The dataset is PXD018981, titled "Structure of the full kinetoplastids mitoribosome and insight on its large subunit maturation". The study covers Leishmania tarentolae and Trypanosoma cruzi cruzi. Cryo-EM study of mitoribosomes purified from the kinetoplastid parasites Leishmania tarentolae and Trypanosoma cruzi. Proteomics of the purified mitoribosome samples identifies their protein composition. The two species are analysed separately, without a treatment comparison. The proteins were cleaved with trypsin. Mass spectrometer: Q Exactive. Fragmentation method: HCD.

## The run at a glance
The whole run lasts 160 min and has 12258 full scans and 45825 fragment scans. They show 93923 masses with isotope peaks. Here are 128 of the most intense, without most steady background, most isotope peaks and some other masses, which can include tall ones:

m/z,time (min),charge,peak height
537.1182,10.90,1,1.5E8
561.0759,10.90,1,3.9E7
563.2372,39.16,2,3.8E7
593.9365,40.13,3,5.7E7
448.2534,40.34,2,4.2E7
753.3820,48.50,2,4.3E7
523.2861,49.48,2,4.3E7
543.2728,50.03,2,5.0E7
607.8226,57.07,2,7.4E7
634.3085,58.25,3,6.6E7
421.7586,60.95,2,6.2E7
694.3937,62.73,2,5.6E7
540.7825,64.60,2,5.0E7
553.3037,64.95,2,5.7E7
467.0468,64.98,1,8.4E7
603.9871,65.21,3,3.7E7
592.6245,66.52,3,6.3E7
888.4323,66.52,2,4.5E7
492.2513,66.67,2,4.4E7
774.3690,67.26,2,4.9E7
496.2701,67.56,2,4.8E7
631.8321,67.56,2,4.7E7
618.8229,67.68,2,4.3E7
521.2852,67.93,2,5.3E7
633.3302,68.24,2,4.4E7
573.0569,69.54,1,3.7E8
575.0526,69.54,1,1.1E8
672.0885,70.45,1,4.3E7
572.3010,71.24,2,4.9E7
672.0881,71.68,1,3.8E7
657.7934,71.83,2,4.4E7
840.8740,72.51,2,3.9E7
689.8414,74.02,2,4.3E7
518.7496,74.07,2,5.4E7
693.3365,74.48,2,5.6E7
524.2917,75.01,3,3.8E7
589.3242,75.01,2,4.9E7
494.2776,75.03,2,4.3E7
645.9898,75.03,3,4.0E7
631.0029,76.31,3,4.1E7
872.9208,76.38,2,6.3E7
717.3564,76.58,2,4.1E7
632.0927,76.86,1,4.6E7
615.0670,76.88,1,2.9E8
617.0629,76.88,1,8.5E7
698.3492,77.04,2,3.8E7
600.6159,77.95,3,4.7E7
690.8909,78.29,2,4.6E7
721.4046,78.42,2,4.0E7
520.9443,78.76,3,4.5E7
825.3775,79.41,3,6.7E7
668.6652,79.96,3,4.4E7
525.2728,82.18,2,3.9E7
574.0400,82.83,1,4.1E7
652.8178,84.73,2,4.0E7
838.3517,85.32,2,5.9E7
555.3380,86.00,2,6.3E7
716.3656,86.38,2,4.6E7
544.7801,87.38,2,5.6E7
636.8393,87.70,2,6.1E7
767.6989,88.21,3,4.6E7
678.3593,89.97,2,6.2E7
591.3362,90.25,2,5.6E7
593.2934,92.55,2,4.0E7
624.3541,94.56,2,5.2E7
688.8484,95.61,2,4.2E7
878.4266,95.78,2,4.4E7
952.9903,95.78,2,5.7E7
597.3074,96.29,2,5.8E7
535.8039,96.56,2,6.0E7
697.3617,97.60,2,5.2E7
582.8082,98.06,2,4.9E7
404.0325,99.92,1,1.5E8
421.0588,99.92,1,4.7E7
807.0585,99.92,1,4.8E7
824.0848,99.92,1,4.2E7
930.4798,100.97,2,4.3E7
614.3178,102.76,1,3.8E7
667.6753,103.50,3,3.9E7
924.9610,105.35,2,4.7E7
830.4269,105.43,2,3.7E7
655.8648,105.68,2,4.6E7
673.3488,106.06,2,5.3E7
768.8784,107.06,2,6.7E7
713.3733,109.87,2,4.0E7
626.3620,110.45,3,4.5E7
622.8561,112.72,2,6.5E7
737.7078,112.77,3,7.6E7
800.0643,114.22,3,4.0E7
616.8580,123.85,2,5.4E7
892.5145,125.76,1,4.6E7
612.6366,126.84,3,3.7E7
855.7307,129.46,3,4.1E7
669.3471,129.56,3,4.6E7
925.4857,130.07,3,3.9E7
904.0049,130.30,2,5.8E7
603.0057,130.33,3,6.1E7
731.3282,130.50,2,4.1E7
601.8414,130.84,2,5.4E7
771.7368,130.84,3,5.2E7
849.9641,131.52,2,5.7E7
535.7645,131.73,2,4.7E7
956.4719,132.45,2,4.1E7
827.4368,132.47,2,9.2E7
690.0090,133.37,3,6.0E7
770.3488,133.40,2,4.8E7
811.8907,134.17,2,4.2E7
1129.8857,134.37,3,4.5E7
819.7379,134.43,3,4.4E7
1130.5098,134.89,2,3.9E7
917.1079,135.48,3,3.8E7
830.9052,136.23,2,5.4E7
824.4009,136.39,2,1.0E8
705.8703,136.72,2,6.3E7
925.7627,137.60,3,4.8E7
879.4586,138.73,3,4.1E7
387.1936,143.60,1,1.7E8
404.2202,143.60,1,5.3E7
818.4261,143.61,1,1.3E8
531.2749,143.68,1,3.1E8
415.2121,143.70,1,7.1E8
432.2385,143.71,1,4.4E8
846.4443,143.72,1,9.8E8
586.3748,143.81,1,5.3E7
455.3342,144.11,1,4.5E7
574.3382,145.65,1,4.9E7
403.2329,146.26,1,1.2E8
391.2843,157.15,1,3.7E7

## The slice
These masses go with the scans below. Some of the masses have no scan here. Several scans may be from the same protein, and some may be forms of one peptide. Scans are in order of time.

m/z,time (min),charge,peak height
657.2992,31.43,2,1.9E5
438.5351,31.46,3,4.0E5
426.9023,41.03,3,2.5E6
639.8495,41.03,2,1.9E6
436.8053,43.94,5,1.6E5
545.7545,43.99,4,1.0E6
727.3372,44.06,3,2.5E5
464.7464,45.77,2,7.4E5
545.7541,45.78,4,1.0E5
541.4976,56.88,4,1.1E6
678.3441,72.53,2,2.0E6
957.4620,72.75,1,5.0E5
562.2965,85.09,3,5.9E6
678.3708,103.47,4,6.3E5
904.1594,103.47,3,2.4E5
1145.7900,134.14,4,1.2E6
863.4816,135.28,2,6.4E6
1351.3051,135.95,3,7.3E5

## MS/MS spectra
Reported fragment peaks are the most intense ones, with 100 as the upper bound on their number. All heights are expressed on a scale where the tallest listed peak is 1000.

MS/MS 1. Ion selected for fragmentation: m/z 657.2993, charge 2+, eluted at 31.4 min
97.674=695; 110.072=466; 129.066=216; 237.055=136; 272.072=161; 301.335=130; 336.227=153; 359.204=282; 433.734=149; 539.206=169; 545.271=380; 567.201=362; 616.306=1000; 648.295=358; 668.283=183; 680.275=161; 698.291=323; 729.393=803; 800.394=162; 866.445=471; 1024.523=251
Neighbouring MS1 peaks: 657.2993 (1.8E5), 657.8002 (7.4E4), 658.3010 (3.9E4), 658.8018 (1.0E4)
Peptide candidates:
  EC[Carbamidomethyl]GTHLAGESPR (very high)
From: CCHC-type domain-containing protein (LtaPh_3328900, A0A640KSM6)
Matched peaks: 359.204 -> y3, 545.271 -> y5, 616.306 -> y6, 729.393 -> y7, 866.445 -> y8, 433.734 -> y8++, 1024.523 -> y10, 698.291 -> b6, 272.072 -> b2-H2O, 567.201 -> b5-H2O, 680.275 -> b6-H2O, 648.295 -> precursor-H2O++, 129.066 -> internal AG, 110.072 -> imm. H

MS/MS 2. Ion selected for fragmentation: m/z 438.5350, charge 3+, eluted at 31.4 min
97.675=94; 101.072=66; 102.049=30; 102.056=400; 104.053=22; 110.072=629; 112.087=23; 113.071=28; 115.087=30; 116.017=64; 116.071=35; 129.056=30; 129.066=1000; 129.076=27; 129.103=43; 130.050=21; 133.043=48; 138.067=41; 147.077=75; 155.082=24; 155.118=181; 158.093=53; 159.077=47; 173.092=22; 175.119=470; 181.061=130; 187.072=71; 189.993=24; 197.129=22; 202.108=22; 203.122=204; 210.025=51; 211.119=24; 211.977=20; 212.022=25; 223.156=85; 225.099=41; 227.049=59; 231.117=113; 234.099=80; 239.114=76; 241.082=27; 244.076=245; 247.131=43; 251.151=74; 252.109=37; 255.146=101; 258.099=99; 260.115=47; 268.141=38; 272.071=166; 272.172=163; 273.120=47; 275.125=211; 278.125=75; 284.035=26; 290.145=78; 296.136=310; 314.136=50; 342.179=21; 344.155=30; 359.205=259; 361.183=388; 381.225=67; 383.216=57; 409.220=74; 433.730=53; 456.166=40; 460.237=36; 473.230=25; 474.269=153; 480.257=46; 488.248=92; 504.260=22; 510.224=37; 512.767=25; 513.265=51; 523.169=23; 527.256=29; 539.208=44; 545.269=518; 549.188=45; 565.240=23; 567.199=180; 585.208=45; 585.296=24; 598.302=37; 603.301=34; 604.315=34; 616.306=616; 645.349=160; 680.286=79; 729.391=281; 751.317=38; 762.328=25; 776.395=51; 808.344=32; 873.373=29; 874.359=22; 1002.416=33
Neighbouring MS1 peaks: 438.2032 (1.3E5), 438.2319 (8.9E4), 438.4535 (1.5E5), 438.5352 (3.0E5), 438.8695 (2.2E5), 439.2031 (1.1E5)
Same neutral mass as scan 1, in a different charge state and at about the same time. The peaks in common include that scan's y3, y5, y6, y7 and y8++.
Peptide candidates:
  EC[Carbamidomethyl]GTHLAGESPR (very high)
From: CCHC-type domain-containing protein (LtaPh_3328900, A0A640KSM6)
Matched peaks: 175.119 -> y1, 272.172 -> y2, 359.205 -> y3, 488.248 -> y4, 545.269 -> y5, 616.306 -> y6, 729.391 -> y7, 433.730 -> y8++, 512.767 -> y10++, 585.208 -> b5, 158.093 -> y1-NH3, 255.146 -> y2-NH3, 342.179 -> y3-NH3, 527.256 -> y5-H2O, 272.071 -> b2-H2O, 567.199 -> b5-H2O, 680.286 -> b6-H2O, 751.317 -> b7-H2O, 808.344 -> b8-H2O, 102.056 -> a1, 101.072 -> internal AG-CO, 129.066 -> internal AG, 159.077 -> internal GT, 187.072 -> internal GE, 211.119 -> internal TH-CO, 223.156 -> internal HL-CO, 239.114 -> internal TH, 251.151 -> internal HL, 278.125 -> internal GTH-H2O, 296.136 -> internal GTH, 314.136 -> internal ESP, 409.220 -> internal GTHL, 456.166 -> internal C[Carbamidomethyl]GTH, 110.072 -> imm. H, 112.087 -> imm. R-NH3, 133.043 -> imm. C(cam)

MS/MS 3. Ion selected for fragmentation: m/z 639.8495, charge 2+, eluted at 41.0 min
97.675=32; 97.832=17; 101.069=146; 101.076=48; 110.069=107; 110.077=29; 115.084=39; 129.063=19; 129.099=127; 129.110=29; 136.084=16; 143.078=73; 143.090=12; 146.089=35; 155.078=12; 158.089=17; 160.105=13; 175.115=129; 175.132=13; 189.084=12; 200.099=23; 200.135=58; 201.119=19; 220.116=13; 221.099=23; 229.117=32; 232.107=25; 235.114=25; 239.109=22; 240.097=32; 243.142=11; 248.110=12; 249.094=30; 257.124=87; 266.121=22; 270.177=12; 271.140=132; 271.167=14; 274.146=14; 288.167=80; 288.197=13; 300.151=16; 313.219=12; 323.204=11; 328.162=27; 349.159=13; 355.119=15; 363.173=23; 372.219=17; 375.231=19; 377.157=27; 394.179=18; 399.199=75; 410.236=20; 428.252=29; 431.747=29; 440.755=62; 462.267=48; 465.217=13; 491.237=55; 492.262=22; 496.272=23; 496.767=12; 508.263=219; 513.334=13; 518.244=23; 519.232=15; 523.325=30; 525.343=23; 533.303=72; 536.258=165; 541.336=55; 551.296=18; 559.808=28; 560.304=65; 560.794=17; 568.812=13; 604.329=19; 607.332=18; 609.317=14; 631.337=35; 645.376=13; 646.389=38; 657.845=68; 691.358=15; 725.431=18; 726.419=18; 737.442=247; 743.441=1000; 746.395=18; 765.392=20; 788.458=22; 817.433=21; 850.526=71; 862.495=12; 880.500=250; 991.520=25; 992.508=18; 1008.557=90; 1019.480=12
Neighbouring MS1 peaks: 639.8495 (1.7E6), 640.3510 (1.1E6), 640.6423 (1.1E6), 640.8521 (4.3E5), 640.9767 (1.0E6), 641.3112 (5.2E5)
Peptide candidates:
  AAQQHPLASSLR (very high)
From: CCHC-type domain-containing protein (LtaPh_3328900, A0A640KSM6)
Matched peaks: 462.267 -> y4, 533.303 -> y5, 646.389 -> y6, 743.441 -> y7, 880.500 -> y8, 440.755 -> y8++, 1008.557 -> y9, 568.812 -> y10++, 604.329 -> y11++, 271.140 -> b3, 399.199 -> b4, 536.258 -> b5, 746.395 -> b7, 817.433 -> b8, 725.431 -> y7-H2O, 726.419 -> y7-NH3, 862.495 -> y8-H2O, 431.747 -> y8-H2O++, 496.272 -> y9-NH3++, 559.808 -> y10-H2O++, 560.304 -> y10-NH3++, 518.244 -> b5-H2O, 519.232 -> b5-NH3, 243.142 -> a3, 508.263 -> a5, 631.337 -> precursor-NH3++, 257.124 -> internal QQ, 328.162 -> internal AQQ, 465.217 -> internal AQQH, 491.237 -> internal QQHP

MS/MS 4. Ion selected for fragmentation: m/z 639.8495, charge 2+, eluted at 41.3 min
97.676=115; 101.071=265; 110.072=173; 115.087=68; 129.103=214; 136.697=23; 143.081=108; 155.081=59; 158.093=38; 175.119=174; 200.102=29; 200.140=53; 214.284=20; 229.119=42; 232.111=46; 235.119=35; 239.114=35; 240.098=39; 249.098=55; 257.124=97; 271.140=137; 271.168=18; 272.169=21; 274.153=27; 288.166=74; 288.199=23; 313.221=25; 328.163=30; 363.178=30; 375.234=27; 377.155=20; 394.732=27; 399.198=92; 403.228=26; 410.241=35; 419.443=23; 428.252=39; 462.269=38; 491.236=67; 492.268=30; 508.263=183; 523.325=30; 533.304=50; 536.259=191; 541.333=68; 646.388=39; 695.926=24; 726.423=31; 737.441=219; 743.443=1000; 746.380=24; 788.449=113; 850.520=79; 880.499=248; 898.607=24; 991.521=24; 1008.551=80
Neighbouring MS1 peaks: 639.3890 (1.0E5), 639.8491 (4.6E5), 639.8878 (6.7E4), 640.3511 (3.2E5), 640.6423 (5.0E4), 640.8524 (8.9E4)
The same precursor as scan 3 and at about the same time. Shared peaks include scan 3's b4, b5, y4, y5, y6, y7, y8 and y9.
Peptide candidates:
  AAQQHPLASSLR (very high)
From: CCHC-type domain-containing protein (LtaPh_3328900, A0A640KSM6)
Matched peaks: 175.119 -> y1, 288.199 -> y2, 375.234 -> y3, 462.269 -> y4, 533.304 -> y5, 646.388 -> y6, 743.443 -> y7, 880.499 -> y8, 1008.551 -> y9, 143.081 -> b2, 271.140 -> b3, 399.198 -> b4, 536.259 -> b5, 158.093 -> y1-NH3, 726.423 -> y7-NH3, 991.521 -> y9-NH3, 115.087 -> a2, 508.263 -> a5, 200.102 -> internal AQ, 235.119 -> internal HP, 257.124 -> internal QQ, 328.163 -> internal AQQ, 363.178 -> internal QHP, 491.236 -> internal QQHP, 101.071 -> imm. Q, 110.072 -> imm. H

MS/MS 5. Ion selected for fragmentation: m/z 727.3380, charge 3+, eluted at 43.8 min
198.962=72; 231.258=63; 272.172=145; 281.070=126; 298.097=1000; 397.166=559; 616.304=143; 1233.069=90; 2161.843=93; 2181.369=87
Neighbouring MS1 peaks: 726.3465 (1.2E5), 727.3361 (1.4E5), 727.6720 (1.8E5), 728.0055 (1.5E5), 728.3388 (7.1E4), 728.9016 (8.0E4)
Peptide candidates:
  C[Carbamidomethyl]HVPGTSKEC[Carbamidomethyl]GTHLAGESPR (low)
From: CCHC-type domain-containing protein (LtaPh_3328900, A0A640KSM6), if the peptide is right
Matched peaks: 272.172 -> y2, 616.304 -> y6, 298.097 -> b2, 397.166 -> b3

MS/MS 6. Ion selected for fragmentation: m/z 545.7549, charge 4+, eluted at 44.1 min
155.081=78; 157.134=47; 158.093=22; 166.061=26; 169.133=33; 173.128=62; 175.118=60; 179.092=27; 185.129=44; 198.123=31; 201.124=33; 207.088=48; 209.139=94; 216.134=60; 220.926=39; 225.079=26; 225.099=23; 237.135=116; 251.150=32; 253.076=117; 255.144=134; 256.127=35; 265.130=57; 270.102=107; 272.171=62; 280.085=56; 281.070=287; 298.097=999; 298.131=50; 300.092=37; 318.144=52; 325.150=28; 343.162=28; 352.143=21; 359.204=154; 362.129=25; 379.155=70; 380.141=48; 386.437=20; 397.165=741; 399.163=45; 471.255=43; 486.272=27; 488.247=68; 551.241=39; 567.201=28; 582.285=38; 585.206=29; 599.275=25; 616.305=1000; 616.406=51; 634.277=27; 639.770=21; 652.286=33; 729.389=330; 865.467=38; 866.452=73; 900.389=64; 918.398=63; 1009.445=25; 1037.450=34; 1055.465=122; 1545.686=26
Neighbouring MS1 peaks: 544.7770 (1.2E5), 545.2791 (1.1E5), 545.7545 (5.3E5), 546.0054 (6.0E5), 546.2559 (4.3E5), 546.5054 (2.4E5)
Against scan 1, this peptide measures about 866.41 Da heavier. Recurring here: that scan's y3, y6, y7 and y8.
Peptide candidates:
  C[Carbamidomethyl]HVPGTSKEC[Carbamidomethyl]GTHLAGESPR (very high)
From: CCHC-type domain-containing protein (LtaPh_3328900, A0A640KSM6)
Matched peaks: 175.118 -> y1, 272.171 -> y2, 359.204 -> y3, 488.247 -> y4, 616.305 -> y6, 729.389 -> y7, 866.452 -> y8, 298.097 -> b2, 397.165 -> b3, 551.241 -> b5, 652.286 -> b6, 158.093 -> y1-NH3, 255.144 -> y2-NH3, 599.275 -> y6-NH3, 280.085 -> b2-H2O, 379.155 -> b3-H2O, 634.277 -> b6-H2O, 270.102 -> a2, 155.081 -> internal PG, 157.134 -> internal LA-CO, 185.129 -> internal LA, 198.123 -> internal SK-H2O, 209.139 -> internal HV-CO, 216.134 -> internal SK, 237.135 -> internal HV, 251.150 -> internal HL, 256.127 -> internal PGT, 343.162 -> internal PGTS, 471.255 -> internal PGTSK

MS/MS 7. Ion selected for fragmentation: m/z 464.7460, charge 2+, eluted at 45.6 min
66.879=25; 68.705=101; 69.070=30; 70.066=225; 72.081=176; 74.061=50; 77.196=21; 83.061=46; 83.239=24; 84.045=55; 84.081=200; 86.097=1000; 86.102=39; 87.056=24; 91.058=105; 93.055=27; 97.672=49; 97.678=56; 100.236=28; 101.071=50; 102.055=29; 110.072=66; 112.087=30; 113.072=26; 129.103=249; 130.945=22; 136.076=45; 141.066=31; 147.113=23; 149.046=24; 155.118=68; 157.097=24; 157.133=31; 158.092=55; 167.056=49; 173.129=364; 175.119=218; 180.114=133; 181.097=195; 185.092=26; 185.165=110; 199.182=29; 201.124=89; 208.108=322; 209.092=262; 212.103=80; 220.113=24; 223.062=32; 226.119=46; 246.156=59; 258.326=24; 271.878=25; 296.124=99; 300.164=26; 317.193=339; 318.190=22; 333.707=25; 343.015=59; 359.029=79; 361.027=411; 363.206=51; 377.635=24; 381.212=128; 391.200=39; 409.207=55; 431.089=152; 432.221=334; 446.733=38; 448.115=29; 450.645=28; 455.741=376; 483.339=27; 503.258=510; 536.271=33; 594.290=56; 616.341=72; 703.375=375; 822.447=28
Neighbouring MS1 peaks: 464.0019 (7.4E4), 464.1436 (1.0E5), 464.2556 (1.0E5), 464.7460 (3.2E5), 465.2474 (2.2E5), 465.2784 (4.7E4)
Peptide candidates:
  QPSLADAAR (very high)
From: CCHC-type domain-containing protein (LtaPh_3328900, A0A640KSM6)
Matched peaks: 175.119 -> y1, 246.156 -> y2, 317.193 -> y3, 432.221 -> y4, 503.258 -> y5, 616.341 -> y6, 703.375 -> y7, 226.119 -> b2, 158.092 -> y1-NH3, 300.164 -> y3-NH3, 208.108 -> b2-H2O, 209.092 -> b2-NH3, 296.124 -> b3-NH3, 409.207 -> b4-NH3, 594.290 -> b6-H2O, 101.071 -> a1, 455.741 -> precursor-H2O++, 157.097 -> internal PS-CO, 173.129 -> internal SL-CO, 185.092 -> internal PS, 201.124 -> internal SL, 70.066 -> imm. P, 84.045 -> imm. Q-NH3, 86.097 -> imm. L/I, 112.087 -> imm. R-NH3

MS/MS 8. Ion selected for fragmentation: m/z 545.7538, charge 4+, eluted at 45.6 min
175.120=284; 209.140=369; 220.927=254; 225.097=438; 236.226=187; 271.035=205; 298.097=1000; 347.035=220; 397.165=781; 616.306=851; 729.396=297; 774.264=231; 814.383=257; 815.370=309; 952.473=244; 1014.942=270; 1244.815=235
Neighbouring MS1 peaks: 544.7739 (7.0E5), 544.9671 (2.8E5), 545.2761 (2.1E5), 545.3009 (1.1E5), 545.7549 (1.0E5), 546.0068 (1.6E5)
Same precursor as scan 6, but 2 min later. The peaks in common include that scan's b2, b3, y1, y6 and y7.
Peptide candidates:
  C[Carbamidomethyl]HVPGTSKEC[Carbamidomethyl]GTHLAGESPR (high)
From: CCHC-type domain-containing protein (LtaPh_3328900, A0A640KSM6)
Matched peaks: 175.120 -> y1, 616.306 -> y6, 729.396 -> y7, 298.097 -> b2, 397.165 -> b3

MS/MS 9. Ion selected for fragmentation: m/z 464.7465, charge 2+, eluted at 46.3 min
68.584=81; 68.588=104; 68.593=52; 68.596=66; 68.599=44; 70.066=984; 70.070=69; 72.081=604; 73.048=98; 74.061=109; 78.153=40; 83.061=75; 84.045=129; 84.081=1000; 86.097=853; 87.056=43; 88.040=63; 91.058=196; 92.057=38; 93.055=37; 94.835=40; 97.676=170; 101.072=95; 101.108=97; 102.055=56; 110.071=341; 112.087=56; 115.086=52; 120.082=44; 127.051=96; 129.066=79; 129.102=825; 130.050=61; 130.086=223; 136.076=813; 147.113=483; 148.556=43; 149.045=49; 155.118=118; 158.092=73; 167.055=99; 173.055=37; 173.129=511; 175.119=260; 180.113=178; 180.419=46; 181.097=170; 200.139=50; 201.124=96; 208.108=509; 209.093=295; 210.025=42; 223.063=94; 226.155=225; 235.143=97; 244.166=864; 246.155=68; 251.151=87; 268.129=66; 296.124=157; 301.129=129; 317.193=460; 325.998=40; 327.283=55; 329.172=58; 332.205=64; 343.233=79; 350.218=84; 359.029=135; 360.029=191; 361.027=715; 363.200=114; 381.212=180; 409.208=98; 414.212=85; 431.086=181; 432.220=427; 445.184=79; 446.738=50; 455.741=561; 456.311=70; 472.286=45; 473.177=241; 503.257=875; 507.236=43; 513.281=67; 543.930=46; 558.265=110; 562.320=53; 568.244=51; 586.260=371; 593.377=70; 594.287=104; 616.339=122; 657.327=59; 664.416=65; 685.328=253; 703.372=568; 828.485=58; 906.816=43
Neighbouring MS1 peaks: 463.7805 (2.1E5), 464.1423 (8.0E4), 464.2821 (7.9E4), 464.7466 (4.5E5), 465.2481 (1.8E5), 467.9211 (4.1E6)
Same precursor as scan 7. Shared peaks include that scan's y1, y2, y3, y4, y5, y6 and y7.
Peptide candidates:
  QPSLADAAR (very high)
From: CCHC-type domain-containing protein (LtaPh_3328900, A0A640KSM6)
Matched peaks: 175.119 -> y1, 246.155 -> y2, 317.193 -> y3, 432.220 -> y4, 503.257 -> y5, 616.339 -> y6, 703.372 -> y7, 158.092 -> y1-NH3, 414.212 -> y4-H2O, 208.108 -> b2-H2O, 209.093 -> b2-NH3, 296.124 -> b3-NH3, 409.208 -> b4-NH3, 594.287 -> b6-H2O, 101.072 -> a1, 455.741 -> precursor-H2O++, 70.066 -> imm. P, 84.045 -> imm. Q-NH3, 86.097 -> imm. L/I, 88.040 -> imm. D, 112.087 -> imm. R-NH3

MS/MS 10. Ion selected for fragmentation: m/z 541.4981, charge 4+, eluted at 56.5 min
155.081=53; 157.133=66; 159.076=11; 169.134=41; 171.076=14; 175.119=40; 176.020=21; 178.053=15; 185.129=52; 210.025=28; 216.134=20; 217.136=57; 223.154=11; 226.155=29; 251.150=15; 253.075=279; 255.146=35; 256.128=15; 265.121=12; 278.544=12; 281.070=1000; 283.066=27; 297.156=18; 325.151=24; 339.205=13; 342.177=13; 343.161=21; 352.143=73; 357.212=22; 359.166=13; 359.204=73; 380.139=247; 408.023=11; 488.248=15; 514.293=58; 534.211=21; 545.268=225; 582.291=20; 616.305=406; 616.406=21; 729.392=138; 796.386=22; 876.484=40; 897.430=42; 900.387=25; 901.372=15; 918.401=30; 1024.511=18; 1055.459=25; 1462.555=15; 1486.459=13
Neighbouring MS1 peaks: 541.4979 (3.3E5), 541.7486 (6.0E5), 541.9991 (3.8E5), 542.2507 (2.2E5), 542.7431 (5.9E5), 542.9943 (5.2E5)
Compared with scan 8, the neutral mass is about 17.02 Da lighter. Shared peaks include that scan's y1, y6 and y7. Shifted by that mass: scan 8's b2 to 281.070, b3 to 380.139.
Peptide candidates:
  C[Pyro-carbamidomethyl]HVPGTSKEC[Carbamidomethyl]GTHLAGESPR (moderate)
From: CCHC-type domain-containing protein (LtaPh_3328900, A0A640KSM6), if the peptide is right
Matched peaks: 175.119 -> y1, 359.204 -> y3, 488.248 -> y4, 545.268 -> y5, 616.305 -> y6, 729.392 -> y7, 1024.511 -> y10, 342.177 -> y10+++, 281.070 -> b2, 380.139 -> b3, 534.211 -> b5, 255.146 -> y2-NH3, 253.075 -> a2, 352.143 -> a3, 155.081 -> internal PG, 157.133 -> internal LA-CO, 159.076 -> internal GT, 185.129 -> internal LA, 216.134 -> internal SK, 223.154 -> internal HL-CO, 251.150 -> internal HL, 256.128 -> internal PGT, 343.161 -> internal PGTS

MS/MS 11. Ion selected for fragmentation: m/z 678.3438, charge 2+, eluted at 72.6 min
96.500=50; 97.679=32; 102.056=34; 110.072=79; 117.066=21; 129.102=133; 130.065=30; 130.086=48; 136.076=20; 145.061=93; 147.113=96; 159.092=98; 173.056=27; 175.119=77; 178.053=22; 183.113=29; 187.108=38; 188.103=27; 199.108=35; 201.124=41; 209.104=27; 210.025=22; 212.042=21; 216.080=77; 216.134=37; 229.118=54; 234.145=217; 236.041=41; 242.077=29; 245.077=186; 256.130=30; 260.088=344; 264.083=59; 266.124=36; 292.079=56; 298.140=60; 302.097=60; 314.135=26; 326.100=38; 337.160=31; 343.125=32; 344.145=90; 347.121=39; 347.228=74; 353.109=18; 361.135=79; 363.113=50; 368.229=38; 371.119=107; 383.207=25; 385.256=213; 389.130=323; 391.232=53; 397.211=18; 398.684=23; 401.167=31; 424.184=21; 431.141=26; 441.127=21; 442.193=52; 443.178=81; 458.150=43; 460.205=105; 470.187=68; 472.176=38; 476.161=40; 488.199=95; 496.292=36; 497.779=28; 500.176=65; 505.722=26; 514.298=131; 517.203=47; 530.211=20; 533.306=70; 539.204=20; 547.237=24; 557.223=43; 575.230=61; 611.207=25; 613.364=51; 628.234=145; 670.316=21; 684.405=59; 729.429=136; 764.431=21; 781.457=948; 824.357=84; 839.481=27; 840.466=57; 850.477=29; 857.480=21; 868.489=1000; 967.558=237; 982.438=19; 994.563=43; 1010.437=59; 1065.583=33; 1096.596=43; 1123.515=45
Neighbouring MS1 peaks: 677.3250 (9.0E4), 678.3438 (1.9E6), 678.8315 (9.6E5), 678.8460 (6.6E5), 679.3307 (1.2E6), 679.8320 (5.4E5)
Peptide candidates:
  SGDEVSPAVEPLR (very high)
From: CCHC-type domain-containing protein (LtaPh_3328900, A0A640KSM6)
Matched peaks: 175.119 -> y1, 385.256 -> y3, 514.298 -> y4, 613.364 -> y5, 684.405 -> y6, 781.457 -> y7, 391.232 -> y7++, 868.489 -> y8, 967.558 -> y9, 1096.596 -> y10, 145.061 -> b2, 260.088 -> b3, 389.130 -> b4, 488.199 -> b5, 575.230 -> b6, 368.229 -> y3-NH3, 496.292 -> y4-H2O, 764.431 -> y7-NH3, 850.477 -> y8-H2O, 242.077 -> b3-H2O, 371.119 -> b4-H2O, 470.187 -> b5-H2O, 557.223 -> b6-H2O, 117.066 -> a2, 361.135 -> a4, 460.205 -> a5, 547.237 -> a6, 173.056 -> internal GD, 187.108 -> internal VS, 201.124 -> internal EV-CO, 229.118 -> internal EV, 245.077 -> internal DE, 256.130 -> internal SPA, 302.097 -> internal GDE, 344.145 -> internal DEV, 397.211 -> internal PAVE, 401.167 -> internal GDEV, 102.056 -> imm. E
Apparently also in the isolation window: C[Carbamidomethyl]MAHQPVWLSK, charge 2, m/z 678.83; its peaks: 147.113 -> y1, 234.145 -> y2, 292.079 -> b2, 347.228 -> y3, 363.113 -> b3, 500.176 -> b4, 533.306 -> y4, 628.234 -> b5, 729.429 -> y6, 824.357 -> b7, 1010.437 -> b8, 1065.583 -> y9, 1123.515 -> b9

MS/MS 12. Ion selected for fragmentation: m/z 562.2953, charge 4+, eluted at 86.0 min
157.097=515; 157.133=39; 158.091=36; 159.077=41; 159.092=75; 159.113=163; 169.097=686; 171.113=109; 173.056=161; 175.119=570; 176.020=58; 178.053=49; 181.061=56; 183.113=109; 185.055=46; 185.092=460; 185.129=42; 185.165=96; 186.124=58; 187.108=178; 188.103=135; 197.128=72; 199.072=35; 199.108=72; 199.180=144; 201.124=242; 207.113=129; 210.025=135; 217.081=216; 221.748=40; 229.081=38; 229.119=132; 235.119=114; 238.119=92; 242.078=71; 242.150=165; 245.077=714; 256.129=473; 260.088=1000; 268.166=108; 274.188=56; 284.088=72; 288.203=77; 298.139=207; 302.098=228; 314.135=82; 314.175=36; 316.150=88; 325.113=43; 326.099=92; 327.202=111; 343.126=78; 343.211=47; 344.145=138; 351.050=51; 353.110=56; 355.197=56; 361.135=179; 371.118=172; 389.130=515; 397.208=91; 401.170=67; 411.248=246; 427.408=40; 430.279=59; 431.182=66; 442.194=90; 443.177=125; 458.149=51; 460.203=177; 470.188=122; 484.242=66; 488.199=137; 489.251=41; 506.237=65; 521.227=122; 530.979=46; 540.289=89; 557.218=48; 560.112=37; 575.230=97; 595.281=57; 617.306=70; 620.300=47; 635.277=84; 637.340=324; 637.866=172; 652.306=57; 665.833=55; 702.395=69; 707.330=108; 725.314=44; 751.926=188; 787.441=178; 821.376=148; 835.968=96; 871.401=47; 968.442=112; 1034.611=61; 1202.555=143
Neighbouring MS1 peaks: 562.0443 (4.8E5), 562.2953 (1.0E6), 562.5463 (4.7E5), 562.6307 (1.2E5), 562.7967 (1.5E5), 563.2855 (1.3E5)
Peptide candidates:
  SGDEVSPAVEPLRGTLPEHVR as its M+1 isotope (very high)
From: CCHC-type domain-containing protein (LtaPh_3328900, A0A640KSM6)
Matched peaks: 175.119 -> y1, 274.188 -> y2, 411.248 -> y3, 540.289 -> y4, 637.340 -> y5, 637.866 -> y11++, 702.395 -> y12++, 751.926 -> y13++, 787.441 -> y14++, 835.968 -> y15++, 260.088 -> b3, 389.130 -> b4, 488.199 -> b5, 575.230 -> b6, 158.091 -> y1-NH3, 242.078 -> b3-H2O, 371.118 -> b4-H2O, 470.188 -> b5-H2O, 557.218 -> b6-H2O, 725.314 -> b8-H2O, 361.135 -> a4, 460.203 -> a5, 238.119 -> internal SPA-H2O, 256.129 -> internal SPA, 268.166 -> internal PAV, 284.088 -> internal GDE-H2O, 298.139 -> internal EVS-H2O, 302.098 -> internal GDE, 316.150 -> internal EVS, 344.145 -> internal DEV, 355.197 -> internal VSPA, 397.208 -> internal PAVE, 401.170 -> internal GDEV

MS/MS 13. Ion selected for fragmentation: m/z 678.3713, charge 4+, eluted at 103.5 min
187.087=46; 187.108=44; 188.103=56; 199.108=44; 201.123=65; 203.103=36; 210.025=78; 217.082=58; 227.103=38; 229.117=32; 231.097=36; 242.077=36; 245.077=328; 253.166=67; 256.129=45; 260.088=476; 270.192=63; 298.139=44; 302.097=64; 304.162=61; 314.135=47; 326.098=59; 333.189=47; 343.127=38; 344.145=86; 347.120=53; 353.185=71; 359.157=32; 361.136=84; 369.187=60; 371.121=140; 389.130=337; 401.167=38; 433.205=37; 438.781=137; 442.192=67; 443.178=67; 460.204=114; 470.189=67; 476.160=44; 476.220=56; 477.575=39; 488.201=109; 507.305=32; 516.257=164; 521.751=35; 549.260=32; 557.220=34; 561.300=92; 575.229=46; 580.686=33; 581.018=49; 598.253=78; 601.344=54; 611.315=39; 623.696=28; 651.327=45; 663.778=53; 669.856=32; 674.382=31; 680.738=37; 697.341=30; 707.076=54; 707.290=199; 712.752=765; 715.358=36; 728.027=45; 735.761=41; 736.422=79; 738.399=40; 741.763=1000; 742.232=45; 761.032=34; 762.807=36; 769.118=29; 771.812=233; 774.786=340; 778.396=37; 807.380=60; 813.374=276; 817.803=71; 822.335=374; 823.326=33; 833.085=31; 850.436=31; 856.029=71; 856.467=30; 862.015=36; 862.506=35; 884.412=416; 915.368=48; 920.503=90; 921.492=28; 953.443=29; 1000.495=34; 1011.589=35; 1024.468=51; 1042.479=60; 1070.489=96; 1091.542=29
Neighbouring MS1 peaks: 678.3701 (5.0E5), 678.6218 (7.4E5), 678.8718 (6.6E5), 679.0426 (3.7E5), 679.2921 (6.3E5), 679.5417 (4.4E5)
Relative to scan 11, this peptide measures about 1354.78 Da heavier. The peaks in common include scan 11's b3, b4, b5 and b6.
Peptide candidates:
  SGDEVSPAVEPLRGTLPEHVRLPVR (high)
From: CCHC-type domain-containing protein (LtaPh_3328900, A0A640KSM6)
Matched peaks: 438.781 -> y7++, 580.686 -> y15+++, 623.696 -> y16+++, 712.752 -> y19+++, 741.763 -> y20+++, 774.786 -> y21+++, 817.803 -> y22+++, 260.088 -> b3, 389.130 -> b4, 488.201 -> b5, 575.229 -> b6, 862.015 -> y15-NH3++, 1011.589 -> y18-NH3++, 242.077 -> b3-H2O, 371.121 -> b4-H2O, 470.189 -> b5-H2O, 557.220 -> b6-H2O, 361.136 -> a4, 460.204 -> a5, 256.129 -> internal SPA, 302.097 -> internal GDE, 344.145 -> internal DEV, 401.167 -> internal GDEV, 581.018 -> y15+++ 13C
Apparently also in the isolation window: IRPEDSDAWTESMEDMDRSESAR, charge 4, m/z 679.04; its peaks: 270.192 -> b2, 333.189 -> y3, 549.260 -> y5, 611.315 -> b5, 813.374 -> b7, 884.412 -> b8, 1070.489 -> b9

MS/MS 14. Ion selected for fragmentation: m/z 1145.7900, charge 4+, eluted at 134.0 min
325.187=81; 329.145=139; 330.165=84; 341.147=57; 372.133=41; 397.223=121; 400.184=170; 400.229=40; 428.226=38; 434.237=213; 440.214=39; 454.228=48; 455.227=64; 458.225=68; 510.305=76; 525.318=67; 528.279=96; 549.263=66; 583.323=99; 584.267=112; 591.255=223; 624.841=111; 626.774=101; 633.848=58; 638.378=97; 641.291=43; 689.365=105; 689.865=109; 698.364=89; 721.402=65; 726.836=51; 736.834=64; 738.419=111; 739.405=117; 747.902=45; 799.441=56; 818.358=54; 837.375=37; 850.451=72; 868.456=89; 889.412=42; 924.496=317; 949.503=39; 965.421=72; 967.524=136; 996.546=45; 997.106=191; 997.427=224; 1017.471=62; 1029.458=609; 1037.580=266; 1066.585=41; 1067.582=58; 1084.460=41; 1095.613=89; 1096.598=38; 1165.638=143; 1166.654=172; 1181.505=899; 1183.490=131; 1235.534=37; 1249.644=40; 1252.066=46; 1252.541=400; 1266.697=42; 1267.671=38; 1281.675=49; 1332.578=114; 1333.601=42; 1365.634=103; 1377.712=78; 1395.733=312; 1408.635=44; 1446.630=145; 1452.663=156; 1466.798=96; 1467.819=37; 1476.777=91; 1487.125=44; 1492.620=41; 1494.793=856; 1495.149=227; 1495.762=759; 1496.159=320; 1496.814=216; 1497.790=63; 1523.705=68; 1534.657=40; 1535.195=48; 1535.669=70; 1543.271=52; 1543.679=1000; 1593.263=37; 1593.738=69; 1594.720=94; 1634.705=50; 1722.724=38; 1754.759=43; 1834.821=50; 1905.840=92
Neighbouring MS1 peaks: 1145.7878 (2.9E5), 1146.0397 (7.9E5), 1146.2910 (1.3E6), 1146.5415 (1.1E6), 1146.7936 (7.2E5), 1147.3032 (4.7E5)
Peptide candidates:
  VNDAKPLWLQTEVPPPYEGTFQEWC[Carbamidomethyl]AASLAPSC[Carbamidomethyl]C[Carbamidomethyl]KDTASR (very high)
From: CCHC-type domain-containing protein (LtaPh_3328900, A0A640KSM6)
Matched peaks: 434.237 -> y4, 549.263 -> y5, 997.427 -> y8, 1084.460 -> y9, 1181.505 -> y10, 591.255 -> y10++, 1252.541 -> y11, 626.774 -> y11++, 1365.634 -> y12, 1452.663 -> y13, 726.836 -> y13++, 1523.705 -> y14, 1594.720 -> y15, 1754.759 -> y16, 1252.066 -> y22++, 1446.630 -> y25++, 1495.149 -> y26++, 997.106 -> y26+++, 1543.679 -> y27++, 1029.458 -> y27+++, 329.145 -> b3, 400.184 -> b4, 528.279 -> b5, 738.419 -> b7, 924.496 -> b8, 1037.580 -> b9, 1165.638 -> b10, 583.323 -> b10++, 1266.697 -> b11, 633.848 -> b11++, 1395.733 -> b12, 698.364 -> b12++, 1494.793 -> b13, 747.902 -> b13++, 1235.534 -> y11-NH3, 1534.657 -> y27-H2O++, 721.402 -> b7-NH3, 1249.644 -> b11-NH3, 624.841 -> b11-H2O++, 1377.712 -> b12-H2O, 689.365 -> b12-H2O++, 689.865 -> b12-NH3++, 1476.777 -> b13-H2O, 1466.798 -> a13, 330.165 -> internal TEV, 397.223 -> internal PLW, 455.227 -> internal PPPY, 458.225 -> internal QTEV, 510.305 -> internal PLWL, 525.318 -> internal KPLW, 641.291 -> internal PPPYEG

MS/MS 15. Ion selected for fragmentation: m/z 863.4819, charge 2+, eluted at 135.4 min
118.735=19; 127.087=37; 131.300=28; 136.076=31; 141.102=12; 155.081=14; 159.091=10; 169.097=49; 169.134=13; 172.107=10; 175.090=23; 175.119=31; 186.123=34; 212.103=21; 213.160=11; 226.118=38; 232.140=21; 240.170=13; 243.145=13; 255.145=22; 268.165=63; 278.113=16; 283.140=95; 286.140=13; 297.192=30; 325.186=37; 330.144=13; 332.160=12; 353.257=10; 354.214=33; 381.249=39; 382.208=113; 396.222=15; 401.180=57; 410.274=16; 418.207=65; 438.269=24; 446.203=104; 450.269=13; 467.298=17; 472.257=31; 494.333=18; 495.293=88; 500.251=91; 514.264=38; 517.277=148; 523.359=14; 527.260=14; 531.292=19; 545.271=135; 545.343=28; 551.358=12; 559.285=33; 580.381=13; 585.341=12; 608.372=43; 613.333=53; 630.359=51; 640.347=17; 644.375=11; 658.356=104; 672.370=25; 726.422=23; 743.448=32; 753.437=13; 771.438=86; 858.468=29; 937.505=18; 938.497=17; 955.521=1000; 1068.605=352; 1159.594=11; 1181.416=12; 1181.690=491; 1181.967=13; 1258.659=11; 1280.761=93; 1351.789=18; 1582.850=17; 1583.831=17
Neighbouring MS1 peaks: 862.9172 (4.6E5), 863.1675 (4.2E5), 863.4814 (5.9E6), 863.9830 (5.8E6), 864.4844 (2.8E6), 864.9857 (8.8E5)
Peptide candidates:
  YGGPAVLLPSPESLLGR (very high)
From: CCHC-type domain-containing protein (LtaPh_3328900, A0A640KSM6)
Matched peaks: 175.119 -> y1, 232.140 -> y2, 545.343 -> y5, 858.468 -> y8, 1068.605 -> y10, 1181.690 -> y11, 1280.761 -> y12, 1351.789 -> y13, 753.437 -> y15++, 278.113 -> b3, 446.203 -> b5, 545.271 -> b6, 658.356 -> b7, 771.438 -> b8, 955.521 -> b10, 938.497 -> y9-NH3, 527.260 -> b6-H2O, 640.347 -> b7-H2O, 937.505 -> b10-H2O, 418.207 -> a5, 517.277 -> a6, 630.359 -> a7, 743.448 -> a8, 127.087 -> internal GP-CO, 141.102 -> internal PA-CO, 155.081 -> internal GP, 169.097 -> internal PA, 212.103 -> internal GGP, 213.160 -> internal VL, 226.118 -> internal GPA, 268.165 -> internal PAV, 283.140 -> internal GGPA, 325.186 -> internal GPAV, 381.249 -> internal PAVL, 494.333 -> internal PAVLL, 136.076 -> imm. Y

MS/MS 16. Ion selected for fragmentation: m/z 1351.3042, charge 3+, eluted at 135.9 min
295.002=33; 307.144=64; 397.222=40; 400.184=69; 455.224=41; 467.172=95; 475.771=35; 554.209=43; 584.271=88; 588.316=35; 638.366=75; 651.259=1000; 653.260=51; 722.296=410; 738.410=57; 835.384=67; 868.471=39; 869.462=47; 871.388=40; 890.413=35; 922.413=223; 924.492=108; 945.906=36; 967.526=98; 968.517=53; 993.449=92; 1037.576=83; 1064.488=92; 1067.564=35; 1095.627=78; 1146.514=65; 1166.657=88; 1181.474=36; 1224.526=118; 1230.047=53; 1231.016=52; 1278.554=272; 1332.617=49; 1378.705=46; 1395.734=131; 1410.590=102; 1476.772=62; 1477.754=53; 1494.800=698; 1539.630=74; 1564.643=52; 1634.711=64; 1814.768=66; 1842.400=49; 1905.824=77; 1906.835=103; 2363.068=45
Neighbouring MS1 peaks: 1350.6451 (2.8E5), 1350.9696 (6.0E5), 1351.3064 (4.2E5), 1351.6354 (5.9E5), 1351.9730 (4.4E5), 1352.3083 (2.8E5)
Peptide candidates:
  VNDAKPLWLQTEVPPPYEGTFQEWC[Carbamidomethyl]AASLAPSC[Carbamidomethyl]C[Carbamidomethyl]K as its M+2 isotope (very high)
From: CCHC-type domain-containing protein (LtaPh_3328900, A0A640KSM6)
Matched peaks: 307.144 -> y2, 467.172 -> y3, 554.209 -> y4, 651.259 -> y5, 722.296 -> y6, 835.384 -> y7, 922.413 -> y8, 993.449 -> y9, 1064.488 -> y10, 1224.526 -> y11, 1410.590 -> y12, 1539.630 -> y13, 1814.768 -> y15, 1230.047 -> y21++, 1278.554 -> y22++, 400.184 -> b4, 738.410 -> b7, 924.492 -> b8, 1037.576 -> b9, 1395.734 -> b12, 1494.800 -> b13, 1378.705 -> b12-NH3, 1476.772 -> b13-H2O, 1477.754 -> b13-NH3, 397.222 -> internal PLW, 584.271 -> internal PPPYE, 638.366 -> internal PLWLQ

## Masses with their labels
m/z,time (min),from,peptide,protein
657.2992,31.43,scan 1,EC[Carbamidomethyl]GTHLAGESPR,CCHC-type domain-containing protein (A0A640KSM6)
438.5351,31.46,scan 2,EC[Carbamidomethyl]GTHLAGESPR,CCHC-type domain-containing protein (A0A640KSM6)
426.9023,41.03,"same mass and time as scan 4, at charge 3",AAQQHPLASSLR,CCHC-type domain-containing protein (A0A640KSM6)
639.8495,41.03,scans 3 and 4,AAQQHPLASSLR,CCHC-type domain-containing protein (A0A640KSM6)
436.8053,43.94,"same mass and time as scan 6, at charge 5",C[Carbamidomethyl]HVPGTSKEC[Carbamidomethyl]GTHLAGESPR,CCHC-type domain-containing protein (A0A640KSM6)
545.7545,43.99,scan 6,C[Carbamidomethyl]HVPGTSKEC[Carbamidomethyl]GTHLAGESPR,CCHC-type domain-containing protein (A0A640KSM6)
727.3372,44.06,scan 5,C[Carbamidomethyl]HVPGTSKEC[Carbamidomethyl]GTHLAGESPR (uncertain),"CCHC-type domain-containing protein (A0A640KSM6), if the peptide is right"
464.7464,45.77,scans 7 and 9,QPSLADAAR,CCHC-type domain-containing protein (A0A640KSM6)
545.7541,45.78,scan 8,C[Carbamidomethyl]HVPGTSKEC[Carbamidomethyl]GTHLAGESPR,CCHC-type domain-containing protein (A0A640KSM6)
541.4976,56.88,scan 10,C[Pyro-carbamidomethyl]HVPGTSKEC[Carbamidomethyl]GTHLAGESPR (uncertain),"CCHC-type domain-containing protein (A0A640KSM6), if the peptide is right"
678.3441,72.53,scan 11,SGDEVSPAVEPLR,CCHC-type domain-containing protein (A0A640KSM6)
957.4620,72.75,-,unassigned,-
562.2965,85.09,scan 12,SGDEVSPAVEPLRGTLPEHVR as its M+1 isotope,CCHC-type domain-containing protein (A0A640KSM6)
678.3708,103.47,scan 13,SGDEVSPAVEPLRGTLPEHVRLPVR,CCHC-type domain-containing protein (A0A640KSM6)
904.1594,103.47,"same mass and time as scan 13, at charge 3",SGDEVSPAVEPLRGTLPEHVRLPVR,CCHC-type domain-containing protein (A0A640KSM6)
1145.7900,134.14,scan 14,VNDAKPLWLQTEVPPPYEGTFQEWC[Carbamidomethyl]AASLAPSC[Carbamidomethyl]C[Carbamidomethyl]KDTASR,CCHC-type domain-containing protein (A0A640KSM6)
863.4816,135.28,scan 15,YGGPAVLLPSPESLLGR,CCHC-type domain-containing protein (A0A640KSM6)
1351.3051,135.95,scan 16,VNDAKPLWLQTEVPPPYEGTFQEWC[Carbamidomethyl]AASLAPSC[Carbamidomethyl]C[Carbamidomethyl]K as its M+2 isotope,CCHC-type domain-containing protein (A0A640KSM6)

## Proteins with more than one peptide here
- Scans 1, 2, 3, 4, 6, 7, 8, 9, 11, 12, 13, 14, 15 and 16: 10 peptides of CCHC-type domain-containing protein (LtaPh_3328900, A0A640KSM6). These scans cover residues 666-686 and 776-877 of its 1224 residues. Scans 5 and 10 may belong here too.